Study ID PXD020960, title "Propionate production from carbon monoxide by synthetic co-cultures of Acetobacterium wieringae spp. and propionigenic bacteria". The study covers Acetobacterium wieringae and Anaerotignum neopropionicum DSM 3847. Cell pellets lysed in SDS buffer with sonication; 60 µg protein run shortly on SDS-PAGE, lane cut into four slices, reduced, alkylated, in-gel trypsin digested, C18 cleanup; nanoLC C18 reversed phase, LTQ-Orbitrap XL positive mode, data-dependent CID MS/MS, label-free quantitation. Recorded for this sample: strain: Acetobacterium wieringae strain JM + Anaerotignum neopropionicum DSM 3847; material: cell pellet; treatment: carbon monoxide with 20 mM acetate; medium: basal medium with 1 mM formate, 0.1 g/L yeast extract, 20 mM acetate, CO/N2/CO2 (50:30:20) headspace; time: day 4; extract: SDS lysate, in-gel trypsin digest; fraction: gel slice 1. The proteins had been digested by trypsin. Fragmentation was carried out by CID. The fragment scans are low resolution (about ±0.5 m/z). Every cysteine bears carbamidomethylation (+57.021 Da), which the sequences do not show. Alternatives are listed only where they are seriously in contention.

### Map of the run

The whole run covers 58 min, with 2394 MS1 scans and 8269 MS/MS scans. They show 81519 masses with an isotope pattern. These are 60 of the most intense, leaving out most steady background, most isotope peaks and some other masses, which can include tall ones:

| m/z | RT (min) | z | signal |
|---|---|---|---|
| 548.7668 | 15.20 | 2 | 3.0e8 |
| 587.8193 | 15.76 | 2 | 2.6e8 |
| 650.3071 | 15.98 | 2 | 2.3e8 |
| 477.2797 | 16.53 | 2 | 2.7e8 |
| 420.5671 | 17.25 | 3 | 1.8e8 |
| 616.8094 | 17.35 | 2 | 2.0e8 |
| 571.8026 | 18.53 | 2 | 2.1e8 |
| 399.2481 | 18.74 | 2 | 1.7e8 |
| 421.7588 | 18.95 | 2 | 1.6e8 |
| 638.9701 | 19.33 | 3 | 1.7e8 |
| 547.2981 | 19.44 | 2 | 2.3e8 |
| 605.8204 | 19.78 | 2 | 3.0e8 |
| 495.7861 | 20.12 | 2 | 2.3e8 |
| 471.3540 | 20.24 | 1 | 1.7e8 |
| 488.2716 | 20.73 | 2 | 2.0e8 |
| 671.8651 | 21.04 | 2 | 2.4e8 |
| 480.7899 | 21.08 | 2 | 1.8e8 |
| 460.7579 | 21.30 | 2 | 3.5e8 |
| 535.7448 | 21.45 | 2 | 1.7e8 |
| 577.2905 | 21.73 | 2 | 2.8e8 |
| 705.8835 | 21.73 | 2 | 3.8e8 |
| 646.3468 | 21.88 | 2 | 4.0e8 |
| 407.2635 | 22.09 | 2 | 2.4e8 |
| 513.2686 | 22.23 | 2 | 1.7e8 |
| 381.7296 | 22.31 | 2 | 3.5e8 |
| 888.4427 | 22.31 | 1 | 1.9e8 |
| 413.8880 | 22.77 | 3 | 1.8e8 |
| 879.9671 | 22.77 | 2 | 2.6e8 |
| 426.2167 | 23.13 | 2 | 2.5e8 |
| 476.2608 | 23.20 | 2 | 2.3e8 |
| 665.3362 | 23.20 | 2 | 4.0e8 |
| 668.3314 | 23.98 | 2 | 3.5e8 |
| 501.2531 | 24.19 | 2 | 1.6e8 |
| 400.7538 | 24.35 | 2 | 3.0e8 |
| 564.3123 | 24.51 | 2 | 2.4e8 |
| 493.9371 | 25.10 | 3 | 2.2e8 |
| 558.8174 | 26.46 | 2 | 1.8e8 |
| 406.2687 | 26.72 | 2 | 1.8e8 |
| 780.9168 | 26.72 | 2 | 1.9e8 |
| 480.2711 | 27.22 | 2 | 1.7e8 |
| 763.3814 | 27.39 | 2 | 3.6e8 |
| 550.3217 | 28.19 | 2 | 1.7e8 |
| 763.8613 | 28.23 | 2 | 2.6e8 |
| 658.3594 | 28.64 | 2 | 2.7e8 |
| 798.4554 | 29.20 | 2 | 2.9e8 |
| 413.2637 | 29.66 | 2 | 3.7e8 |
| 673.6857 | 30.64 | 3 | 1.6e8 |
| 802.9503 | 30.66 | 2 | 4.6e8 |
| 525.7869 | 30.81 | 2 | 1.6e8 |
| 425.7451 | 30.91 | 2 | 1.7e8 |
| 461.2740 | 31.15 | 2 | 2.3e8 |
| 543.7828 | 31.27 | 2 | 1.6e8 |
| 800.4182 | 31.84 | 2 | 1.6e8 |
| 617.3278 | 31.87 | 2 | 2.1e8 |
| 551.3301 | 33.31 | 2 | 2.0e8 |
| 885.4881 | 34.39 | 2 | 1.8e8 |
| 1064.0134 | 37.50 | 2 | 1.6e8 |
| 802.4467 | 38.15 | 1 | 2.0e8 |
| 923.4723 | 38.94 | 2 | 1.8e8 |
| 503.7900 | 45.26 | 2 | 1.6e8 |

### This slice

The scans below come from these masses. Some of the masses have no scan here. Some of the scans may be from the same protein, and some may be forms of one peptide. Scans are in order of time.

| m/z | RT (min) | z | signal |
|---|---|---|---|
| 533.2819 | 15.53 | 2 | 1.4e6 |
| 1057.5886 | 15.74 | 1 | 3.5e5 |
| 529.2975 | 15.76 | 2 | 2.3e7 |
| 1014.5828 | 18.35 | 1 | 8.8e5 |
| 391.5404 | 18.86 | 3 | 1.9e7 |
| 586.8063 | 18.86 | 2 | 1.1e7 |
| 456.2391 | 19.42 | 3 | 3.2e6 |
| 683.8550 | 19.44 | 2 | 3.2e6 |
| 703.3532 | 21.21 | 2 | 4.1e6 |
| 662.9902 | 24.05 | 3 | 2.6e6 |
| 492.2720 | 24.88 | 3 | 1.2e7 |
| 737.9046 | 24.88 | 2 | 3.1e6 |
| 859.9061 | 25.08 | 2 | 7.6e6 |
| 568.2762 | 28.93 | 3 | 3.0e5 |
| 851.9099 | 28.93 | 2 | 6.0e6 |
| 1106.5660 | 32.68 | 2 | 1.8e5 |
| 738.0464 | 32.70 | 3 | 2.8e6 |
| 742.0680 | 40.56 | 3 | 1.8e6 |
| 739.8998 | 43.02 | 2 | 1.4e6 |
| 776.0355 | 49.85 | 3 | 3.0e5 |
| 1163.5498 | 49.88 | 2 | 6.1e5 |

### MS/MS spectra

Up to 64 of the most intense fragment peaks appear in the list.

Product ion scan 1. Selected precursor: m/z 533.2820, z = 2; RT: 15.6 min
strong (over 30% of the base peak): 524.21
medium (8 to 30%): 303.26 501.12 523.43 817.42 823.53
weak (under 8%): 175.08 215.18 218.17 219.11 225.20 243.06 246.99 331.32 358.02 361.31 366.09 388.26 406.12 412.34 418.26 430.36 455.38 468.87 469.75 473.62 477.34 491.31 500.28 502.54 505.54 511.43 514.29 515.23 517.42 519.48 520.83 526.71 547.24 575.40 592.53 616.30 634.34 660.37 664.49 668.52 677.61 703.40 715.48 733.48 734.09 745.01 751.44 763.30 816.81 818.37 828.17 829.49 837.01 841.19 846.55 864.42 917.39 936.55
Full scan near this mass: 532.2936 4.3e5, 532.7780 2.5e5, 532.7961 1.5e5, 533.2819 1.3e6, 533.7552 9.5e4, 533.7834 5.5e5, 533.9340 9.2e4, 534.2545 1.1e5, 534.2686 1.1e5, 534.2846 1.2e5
Peak annotations: 175.08 (y1 +R); 303.26 (y2 +K); 418.26 (y3 +D); 547.24 (y4 +E); 660.37 (y5 +I); 823.53 (y6 +Y); 412.34 (y6++); 468.87 (y7++ +I); 243.06 (b2 +EI); 763.30 (b6); 388.26 (b3-H2O); 491.31 (a4); 524.21 (prec-H2O++)
Ranking:
1. EIYIEDKR: high
From: Pyruvate carboxylase (FXB42_08135, A0A5D0WNG0)

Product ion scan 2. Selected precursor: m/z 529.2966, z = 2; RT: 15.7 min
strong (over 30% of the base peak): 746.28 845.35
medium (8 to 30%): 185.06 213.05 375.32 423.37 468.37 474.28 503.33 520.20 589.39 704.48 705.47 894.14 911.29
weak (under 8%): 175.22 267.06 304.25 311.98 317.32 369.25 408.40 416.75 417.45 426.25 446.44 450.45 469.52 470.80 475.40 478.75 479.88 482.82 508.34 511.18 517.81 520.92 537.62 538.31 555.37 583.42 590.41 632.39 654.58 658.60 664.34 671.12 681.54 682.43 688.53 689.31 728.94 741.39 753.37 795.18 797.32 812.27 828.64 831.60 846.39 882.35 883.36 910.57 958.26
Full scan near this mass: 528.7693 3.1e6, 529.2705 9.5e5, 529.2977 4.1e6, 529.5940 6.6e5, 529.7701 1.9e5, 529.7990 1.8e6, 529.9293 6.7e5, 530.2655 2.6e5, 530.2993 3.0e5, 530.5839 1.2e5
Peak annotations: 317.32 (y3 +AVK); 503.33 (y5 +GE); 632.39 (y6 +E); 746.28 (y7 +N); 845.35 (y8 +V); 423.37 (y8++); 958.26 (y9 +L); 479.88 (y9++); 213.05 (b2 +VL); 311.98 (b3 +V); 555.37 (b5 +NE); 812.27 (b8 +GEA); 911.29 (b9 +V); 795.18 (b8-NH3); 185.06 (a2); 520.20 (prec-H2O++); 846.39 (y8 iso1)
Ranking:
1. VLVNEGEAVK: high
From: Pyruvate carboxylase (FXB42_08135, A0A5D0WNG0)

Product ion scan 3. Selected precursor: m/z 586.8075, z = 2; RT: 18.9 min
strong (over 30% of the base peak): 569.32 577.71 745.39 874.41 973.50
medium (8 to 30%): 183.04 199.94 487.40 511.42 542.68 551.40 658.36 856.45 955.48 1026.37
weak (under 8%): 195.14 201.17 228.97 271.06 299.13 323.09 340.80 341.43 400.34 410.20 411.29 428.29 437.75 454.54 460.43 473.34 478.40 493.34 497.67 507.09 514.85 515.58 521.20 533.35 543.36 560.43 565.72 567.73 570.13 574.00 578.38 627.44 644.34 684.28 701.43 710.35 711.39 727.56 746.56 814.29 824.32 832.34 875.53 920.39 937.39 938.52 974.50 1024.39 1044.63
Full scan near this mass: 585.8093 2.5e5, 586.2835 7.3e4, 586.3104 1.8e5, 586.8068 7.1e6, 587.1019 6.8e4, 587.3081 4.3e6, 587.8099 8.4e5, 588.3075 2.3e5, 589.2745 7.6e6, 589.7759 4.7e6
Peak annotations: 511.42 (y5); 658.36 (y6 +F); 745.39 (y7 +S); 874.41 (y8 +E); 437.75 (y8++); 973.50 (y9 +V); 487.40 (y9++); 551.40 (y10++ +Q); 199.94 (b2 +AQ); 299.13 (b3 +V); 428.29 (b4 +E); 832.34 (b8); 1026.37 (b10 +GH); 323.09 (y3-H2O); 856.45 (y8-H2O); 955.48 (y9-H2O); 183.04 (b2-NH3); 410.20 (b4-H2O); 411.29 (b4-NH3); 644.34 (b6-H2O); 814.29 (b8-H2O); 271.06 (a3); 400.34 (a4); 577.71 (prec-H2O++); 746.56 (y7 iso1); 875.53 (y8 iso1); 974.50 (y9 iso1)
Ranking:
1. AQVESFGLGHK: high
From: Pyruvate carboxylase (FXB42_08135, A0A5D0WNG0)

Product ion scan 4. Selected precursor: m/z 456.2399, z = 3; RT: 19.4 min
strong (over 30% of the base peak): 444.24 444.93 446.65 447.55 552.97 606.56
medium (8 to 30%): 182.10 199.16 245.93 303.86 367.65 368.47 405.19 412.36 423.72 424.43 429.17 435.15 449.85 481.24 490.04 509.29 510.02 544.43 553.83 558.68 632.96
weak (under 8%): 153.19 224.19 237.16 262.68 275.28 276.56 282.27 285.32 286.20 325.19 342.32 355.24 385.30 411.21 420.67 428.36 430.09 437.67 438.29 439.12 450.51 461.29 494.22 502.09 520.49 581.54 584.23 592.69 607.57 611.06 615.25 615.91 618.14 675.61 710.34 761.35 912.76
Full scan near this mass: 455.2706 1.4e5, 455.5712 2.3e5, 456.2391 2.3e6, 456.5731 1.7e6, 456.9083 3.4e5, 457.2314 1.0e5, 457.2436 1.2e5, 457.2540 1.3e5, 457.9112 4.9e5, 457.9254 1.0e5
Peak annotations: 509.29 (y5); 606.56 (y6 +P); 303.86 (y6++); 367.65 (y7++ +K); 424.43 (y8++ +L); 481.24 (y9++ +L); 552.97 (y11++ +SG); 761.35 (b7); 611.06 (b12++); 435.15 (y4-NH3); 607.57 (y6 iso1)
Ranking:
1. DM[+15.9949]SGLLKPGAAYK: fairly high
From: Pyruvate carboxylase (FXB42_08135, A0A5D0WNG0)

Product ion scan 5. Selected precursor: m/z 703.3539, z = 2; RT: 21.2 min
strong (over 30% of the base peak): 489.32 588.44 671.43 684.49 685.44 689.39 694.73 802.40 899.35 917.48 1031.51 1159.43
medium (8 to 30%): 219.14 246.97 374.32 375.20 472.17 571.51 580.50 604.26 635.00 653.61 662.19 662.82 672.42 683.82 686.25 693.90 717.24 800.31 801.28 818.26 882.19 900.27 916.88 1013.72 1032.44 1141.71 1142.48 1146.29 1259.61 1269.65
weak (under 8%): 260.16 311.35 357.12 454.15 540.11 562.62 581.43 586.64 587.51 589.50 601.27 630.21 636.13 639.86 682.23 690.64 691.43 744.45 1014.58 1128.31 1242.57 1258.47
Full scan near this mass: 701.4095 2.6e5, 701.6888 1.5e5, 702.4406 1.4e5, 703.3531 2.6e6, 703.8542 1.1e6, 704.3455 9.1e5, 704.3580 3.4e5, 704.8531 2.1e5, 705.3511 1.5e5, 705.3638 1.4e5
Peak annotations: 260.16 (y2 +IK); 374.32 (y3 +N); 489.32 (y4 +D); 588.44 (y5 +V); 689.39 (y6 +T); 802.40 (y7 +L); 917.48 (y8 +D); 1031.51 (y9 +N); 1159.43 (y10 +Q); 580.50 (y10++); 375.20 (b3 +M[+15.9949]VQ); 604.26 (b5 +ND); 717.24 (b6 +L); 818.26 (b7 +T); 1259.61 (b11); 357.12 (b3-H2O); 472.17 (b4-NH3); 800.31 (b7-H2O); 801.28 (b7-NH3); 899.35 (b8-H2O); 1242.57 (b11-NH3); 219.14 (a2); 694.73 (prec-H2O++); 589.50 (y5 iso1); 900.27 (b8-H2O iso1)
Ranking:
1. M[+15.9949]VQNDLTVDNIK: high
From: Pyruvate carboxylase (FXB42_08135, A0A5D0WNG0)

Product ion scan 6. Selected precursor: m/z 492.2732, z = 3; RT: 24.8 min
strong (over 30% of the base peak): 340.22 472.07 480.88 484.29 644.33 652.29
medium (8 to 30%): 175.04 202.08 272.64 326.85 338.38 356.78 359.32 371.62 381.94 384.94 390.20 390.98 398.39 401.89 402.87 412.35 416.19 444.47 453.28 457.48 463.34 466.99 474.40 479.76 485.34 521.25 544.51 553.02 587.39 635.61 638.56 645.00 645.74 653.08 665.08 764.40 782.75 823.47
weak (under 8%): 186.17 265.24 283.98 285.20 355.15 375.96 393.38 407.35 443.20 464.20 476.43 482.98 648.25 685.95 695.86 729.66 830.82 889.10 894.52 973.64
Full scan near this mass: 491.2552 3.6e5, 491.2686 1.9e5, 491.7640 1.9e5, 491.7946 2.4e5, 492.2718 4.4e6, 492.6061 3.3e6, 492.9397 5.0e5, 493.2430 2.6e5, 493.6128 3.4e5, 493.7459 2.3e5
Peak annotations: 175.04 (y1 +R); 652.29 (y5); 326.85 (y5++); 894.52 (y8 +GGQ); 553.02 (y10++ +IP); 186.17 (b3++ +KLE); 484.29 (b4 +I); 638.56 (b6 +PG); 823.47 (b8 +GQ); 412.35 (b8++); 485.34 (b4 iso1)
Ranking:
1. KLEIPGGQYSNLR: high
From: Pyruvate carboxylase (FXB42_08135, A0A5D0WNG0)

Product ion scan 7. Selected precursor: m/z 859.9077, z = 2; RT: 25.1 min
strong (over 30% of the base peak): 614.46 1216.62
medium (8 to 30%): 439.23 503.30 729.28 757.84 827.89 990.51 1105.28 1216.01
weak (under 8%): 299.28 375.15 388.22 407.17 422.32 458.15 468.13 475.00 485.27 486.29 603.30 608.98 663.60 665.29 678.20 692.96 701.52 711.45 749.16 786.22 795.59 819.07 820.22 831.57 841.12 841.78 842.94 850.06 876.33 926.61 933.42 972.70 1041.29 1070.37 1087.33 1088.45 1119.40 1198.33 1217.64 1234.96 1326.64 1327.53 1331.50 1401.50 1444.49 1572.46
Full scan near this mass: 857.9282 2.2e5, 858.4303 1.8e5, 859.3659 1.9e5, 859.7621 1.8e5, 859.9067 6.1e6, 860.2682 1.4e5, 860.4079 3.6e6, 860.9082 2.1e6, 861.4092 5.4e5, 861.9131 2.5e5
Peak annotations: 614.46 (y5); 933.42 (y8 +GFD); 1216.62 (y11 +PEG); 608.98 (y11++); 1401.50 (y13 +GQ); 757.84 (y14++ +I); 831.57 (y15++ +M[+15.9949]); 503.30 (b5); 1105.28 (b11); 1331.50 (b13 +PE); 1444.49 (b14 +L); 1572.46 (b15 +Q); 1198.33 (y11-H2O); 486.29 (b5-NH3); 729.28 (b7 or y6); 990.51 (y9 or b10); 1217.64 (y11 iso1)
Ranking:
1. GM[+15.9949]IGQPEGGFDPELQK: high
From: Pyruvate carboxylase (FXB42_08135, A0A5D0WNG0)

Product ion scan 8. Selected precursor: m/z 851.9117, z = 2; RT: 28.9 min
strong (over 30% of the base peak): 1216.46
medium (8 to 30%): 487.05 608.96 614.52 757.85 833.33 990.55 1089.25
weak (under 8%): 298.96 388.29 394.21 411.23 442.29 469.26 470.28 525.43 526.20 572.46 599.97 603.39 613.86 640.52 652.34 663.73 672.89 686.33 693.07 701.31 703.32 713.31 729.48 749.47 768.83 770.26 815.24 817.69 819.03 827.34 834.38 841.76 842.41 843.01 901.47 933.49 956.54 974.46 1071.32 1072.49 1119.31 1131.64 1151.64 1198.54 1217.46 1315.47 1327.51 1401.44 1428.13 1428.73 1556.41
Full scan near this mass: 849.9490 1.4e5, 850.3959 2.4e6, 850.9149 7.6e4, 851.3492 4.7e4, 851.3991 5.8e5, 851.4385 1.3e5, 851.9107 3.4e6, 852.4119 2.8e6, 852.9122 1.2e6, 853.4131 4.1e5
Relative to scan 7, this peptide measures about 15.99 Da lighter. The peaks in common include scan 7's y5, y8, y11, y11++, y13 and y14++. Moved by the same mass: scan 7's b5 to 487.05, b11 to 1089.25, b13 to 1315.47, b15 to 1556.41.
Peak annotations: 614.52 (y5); 729.48 (y6 +D); 933.49 (y8 +GF); 990.55 (y9 +G); 1119.31 (y10 +E); 1216.46 (y11 +P); 608.96 (y11++); 1401.44 (y13 +GQ); 701.31 (y13++); 757.85 (y14++ +I); 487.05 (b5); 713.31 (b7 +PE); 770.26 (b8 +G); 974.46 (b10 +GF); 1089.25 (b11 +D); 1315.47 (b13 +PE); 1556.41 (b15 +LQ); 1198.54 (y11-H2O); 663.73 (y12-H2O++); 470.28 (b5-NH3); 843.01 (prec-H2O++); 1217.46 (y11 iso1)
Ranking:
1. GMIGQPEGGFDPELQK: high
From: Pyruvate carboxylase (FXB42_08135, A0A5D0WNG0)

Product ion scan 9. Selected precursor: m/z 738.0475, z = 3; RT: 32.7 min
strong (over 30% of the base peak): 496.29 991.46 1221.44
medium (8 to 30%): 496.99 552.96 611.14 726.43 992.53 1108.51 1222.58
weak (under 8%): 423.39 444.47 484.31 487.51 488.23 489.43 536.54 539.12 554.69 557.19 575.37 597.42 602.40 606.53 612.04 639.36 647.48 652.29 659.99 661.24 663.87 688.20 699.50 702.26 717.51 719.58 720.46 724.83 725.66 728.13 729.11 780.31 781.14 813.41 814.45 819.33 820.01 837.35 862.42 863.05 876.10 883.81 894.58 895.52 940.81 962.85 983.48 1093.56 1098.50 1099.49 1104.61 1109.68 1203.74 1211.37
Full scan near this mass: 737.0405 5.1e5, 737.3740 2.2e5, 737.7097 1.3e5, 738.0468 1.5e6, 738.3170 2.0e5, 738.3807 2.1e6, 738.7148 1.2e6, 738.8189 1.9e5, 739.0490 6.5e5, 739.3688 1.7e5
Against scan 6, this peptide measures about 737.32 Da heavier. Shared peaks include that scan's y5 and y10++. Shifted by that mass, divided by the ion's charge: that scan's b3++ to 554.69 (b10++ here), b4 to 1221.44 (b11 here).
Peak annotations: 652.29 (y5); 780.31 (y6 +Q); 837.35 (y7 +G); 991.46 (y9 +PG); 496.29 (y9++); 1104.61 (y10 +I); 552.96 (y10++); 876.10 (y15++); 575.37 (b6); 1108.51 (b10); 554.69 (b10++); 1221.44 (b11 +I); 611.14 (b11++); 659.99 (b12++ +P); 862.42 (b16++); 557.19 (b6-H2O); 992.53 (y9 iso1); 1109.68 (b10 iso1); 1222.58 (b11 iso1)
Ranking:
1. SGSTEIYKLEIPGGQYSNLR: high
From: Pyruvate carboxylase (FXB42_08135, A0A5D0WNG0)

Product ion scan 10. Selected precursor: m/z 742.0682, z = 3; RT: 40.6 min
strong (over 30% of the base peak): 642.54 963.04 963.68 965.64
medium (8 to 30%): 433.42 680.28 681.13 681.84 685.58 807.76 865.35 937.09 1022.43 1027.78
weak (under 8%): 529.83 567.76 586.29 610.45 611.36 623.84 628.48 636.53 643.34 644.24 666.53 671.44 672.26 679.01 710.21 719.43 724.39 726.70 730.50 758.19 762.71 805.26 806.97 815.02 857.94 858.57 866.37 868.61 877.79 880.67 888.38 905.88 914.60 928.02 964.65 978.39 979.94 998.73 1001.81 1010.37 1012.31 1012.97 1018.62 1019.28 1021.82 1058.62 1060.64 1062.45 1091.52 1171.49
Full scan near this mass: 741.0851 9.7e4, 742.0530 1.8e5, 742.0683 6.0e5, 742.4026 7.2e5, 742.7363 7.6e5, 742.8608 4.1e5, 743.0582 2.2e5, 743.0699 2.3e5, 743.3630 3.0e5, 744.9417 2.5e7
Peak annotations: 865.35 (y7); 433.42 (y7++); 978.39 (y8 +L); 1091.52 (y9 +L); 807.76 (y14++); 857.94 (y15++ +T); 914.60 (y16++ +I); 963.04 (y17++ +P); 642.54 (y17+++); 1027.78 (y18++ +E); 685.58 (y18+++); 611.36 (b6); 710.21 (b7 +V); 623.84 (b12++); 680.28 (b13++ or y12++)
Ranking:
1. GIEPITVRPGILLPDEDFDK: high
From: Pyruvate carboxylase (FXB42_08135, A0A5D0WNG0)

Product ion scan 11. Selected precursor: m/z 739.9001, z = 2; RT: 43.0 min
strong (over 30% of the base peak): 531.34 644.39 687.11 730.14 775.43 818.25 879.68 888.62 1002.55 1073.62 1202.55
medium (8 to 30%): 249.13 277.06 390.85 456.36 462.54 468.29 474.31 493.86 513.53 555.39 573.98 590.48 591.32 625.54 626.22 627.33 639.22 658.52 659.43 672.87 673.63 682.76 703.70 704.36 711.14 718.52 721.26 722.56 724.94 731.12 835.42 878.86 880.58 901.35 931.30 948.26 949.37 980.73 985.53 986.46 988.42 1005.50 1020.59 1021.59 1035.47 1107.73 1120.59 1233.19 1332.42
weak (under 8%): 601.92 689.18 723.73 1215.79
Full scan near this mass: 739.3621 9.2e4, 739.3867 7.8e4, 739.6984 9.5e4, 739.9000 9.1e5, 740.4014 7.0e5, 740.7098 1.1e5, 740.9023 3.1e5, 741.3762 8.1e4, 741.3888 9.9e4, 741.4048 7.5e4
Peak annotations: 474.31 (y4); 531.34 (y5 +G); 644.39 (y6 +L); 775.43 (y7 +M); 888.62 (y8 +L); 1002.55 (y9 +N); 1073.62 (y10 +A); 1202.55 (y11 +E); 601.92 (y11++); 658.52 (y12++ +L); 277.06 (b2 +YL); 591.32 (b5 +EAN); 704.36 (b6 +L); 835.42 (b7 +M); 1005.50 (b9 +LG); 1120.59 (b10 +D); 985.53 (y9-NH3); 988.42 (b9-NH3); 1215.79 (b11-H2O); 249.13 (a2); 986.46 (y9-NH3 iso1)
Ranking:
1. YLEANLMLGDIVK: high
From: Pyruvate carboxylase (FXB42_08135, A0A5D0WNG0)

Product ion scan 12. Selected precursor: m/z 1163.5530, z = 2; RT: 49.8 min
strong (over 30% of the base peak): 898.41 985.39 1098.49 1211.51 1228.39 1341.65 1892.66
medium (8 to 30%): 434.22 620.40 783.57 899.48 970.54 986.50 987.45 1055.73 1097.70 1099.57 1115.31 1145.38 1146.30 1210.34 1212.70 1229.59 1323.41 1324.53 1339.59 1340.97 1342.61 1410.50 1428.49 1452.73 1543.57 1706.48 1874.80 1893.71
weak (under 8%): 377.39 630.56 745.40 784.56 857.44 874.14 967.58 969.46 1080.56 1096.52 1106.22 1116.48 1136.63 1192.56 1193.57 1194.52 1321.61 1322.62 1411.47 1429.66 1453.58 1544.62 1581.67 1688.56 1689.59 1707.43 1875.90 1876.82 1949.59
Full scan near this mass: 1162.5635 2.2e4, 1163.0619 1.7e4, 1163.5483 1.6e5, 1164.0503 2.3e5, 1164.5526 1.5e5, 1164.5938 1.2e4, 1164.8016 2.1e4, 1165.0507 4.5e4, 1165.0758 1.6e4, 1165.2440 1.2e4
Peak annotations: 377.39 (y3 +TTR); 434.22 (y4 +G); 620.40 (y5 +W); 783.57 (y6 +Y); 898.41 (y7 +D); 985.39 (y8 +S); 1098.49 (y9 +L); 1211.51 (y10 +I); 1339.59 (y11 +Q); 1452.73 (y12 +L); 1581.67 (y13 +E); 1055.73 (y18++); 1106.22 (y19++ +T); 745.40 (b7); 874.14 (b8 +E); 1115.31 (b10 +LQ); 1228.39 (b11 +I); 1341.65 (b12 +L); 1428.49 (b13 +S); 1543.57 (b14 +D); 1706.48 (b15 +Y); 1892.66 (b16 +W); 1949.59 (b17 +G); 967.58 (y8-H2O); 1080.56 (y9-H2O); 1193.57 (y10-H2O); 1321.61 (y11-H2O); 1322.62 (y11-NH3); 857.44 (b8-NH3); 969.46 (b9-H2O); 1210.34 (b11-H2O); 1323.41 (b12-H2O); 1324.53 (b12-NH3); 1410.50 (b13-H2O); 1688.56 (b15-H2O); 1874.80 (b16-H2O); 970.54 (y16++ or b9-NH3); 784.56 (y6 iso1); 899.48 (y7 iso1); 986.50 (y8 iso1); 1099.57 (y9 iso1); 1116.48 (b10 iso1); 1212.70 (y10 iso1); 1229.59 (b11 iso1); 1342.61 (b12 iso1); 1429.66 (b13 iso1); 1453.58 (y12 iso1); 1544.62 (b14 iso1); 1707.43 (b15 iso1); 1893.71 (b16 iso1)
Ranking:
1. DTGLNEDELQILSDYWGTTR: high
From: Pyruvate carboxylase (FXB42_08135, A0A5D0WNG0)

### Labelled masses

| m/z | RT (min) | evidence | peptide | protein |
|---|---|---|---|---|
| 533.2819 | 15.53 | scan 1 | EIYIEDKR | Pyruvate carboxylase (A0A5D0WNG0) |
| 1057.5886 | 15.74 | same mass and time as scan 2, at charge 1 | VLVNEGEAVK | Pyruvate carboxylase (A0A5D0WNG0) |
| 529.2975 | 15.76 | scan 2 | VLVNEGEAVK | Pyruvate carboxylase (A0A5D0WNG0) |
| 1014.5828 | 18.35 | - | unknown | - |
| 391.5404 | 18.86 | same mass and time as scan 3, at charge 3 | AQVESFGLGHK | Pyruvate carboxylase (A0A5D0WNG0) |
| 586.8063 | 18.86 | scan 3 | AQVESFGLGHK | Pyruvate carboxylase (A0A5D0WNG0) |
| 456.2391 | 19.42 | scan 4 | DM[+15.9949]SGLLKPGAAYK | Pyruvate carboxylase (A0A5D0WNG0) |
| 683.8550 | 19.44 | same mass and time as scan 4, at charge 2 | DM[+15.9949]SGLLKPGAAYK | Pyruvate carboxylase (A0A5D0WNG0) |
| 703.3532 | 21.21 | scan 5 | M[+15.9949]VQNDLTVDNIK | Pyruvate carboxylase (A0A5D0WNG0) |
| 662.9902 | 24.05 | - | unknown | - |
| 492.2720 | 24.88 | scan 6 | KLEIPGGQYSNLR | Pyruvate carboxylase (A0A5D0WNG0) |
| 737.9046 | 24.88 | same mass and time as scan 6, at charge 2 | KLEIPGGQYSNLR | Pyruvate carboxylase (A0A5D0WNG0) |
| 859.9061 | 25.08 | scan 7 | GM[+15.9949]IGQPEGGFDPELQK | Pyruvate carboxylase (A0A5D0WNG0) |
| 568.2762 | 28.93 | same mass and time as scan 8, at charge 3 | GMIGQPEGGFDPELQK | Pyruvate carboxylase (A0A5D0WNG0) |
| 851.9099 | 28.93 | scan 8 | GMIGQPEGGFDPELQK | Pyruvate carboxylase (A0A5D0WNG0) |
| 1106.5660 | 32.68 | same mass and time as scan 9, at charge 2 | SGSTEIYKLEIPGGQYSNLR | Pyruvate carboxylase (A0A5D0WNG0) |
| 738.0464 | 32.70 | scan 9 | SGSTEIYKLEIPGGQYSNLR | Pyruvate carboxylase (A0A5D0WNG0) |
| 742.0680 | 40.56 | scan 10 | GIEPITVRPGILLPDEDFDK | Pyruvate carboxylase (A0A5D0WNG0) |
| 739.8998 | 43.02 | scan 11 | YLEANLMLGDIVK | Pyruvate carboxylase (A0A5D0WNG0) |
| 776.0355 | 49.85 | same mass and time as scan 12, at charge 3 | DTGLNEDELQILSDYWGTTR | Pyruvate carboxylase (A0A5D0WNG0) |
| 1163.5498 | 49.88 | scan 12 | DTGLNEDELQILSDYWGTTR | Pyruvate carboxylase (A0A5D0WNG0) |

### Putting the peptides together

- Scans 1, 2, 3, 4, 5, 6, 7, 8, 9, 10, 11 and 12: 11 peptides of Pyruvate carboxylase (FXB42_08135, A0A5D0WNG0). These scans cover residues 719-731, 799-818, 830-860, 868-880, 895-906, 924-939, 944-963, 1060-1067 and 1099-1108 of its 1154 residues.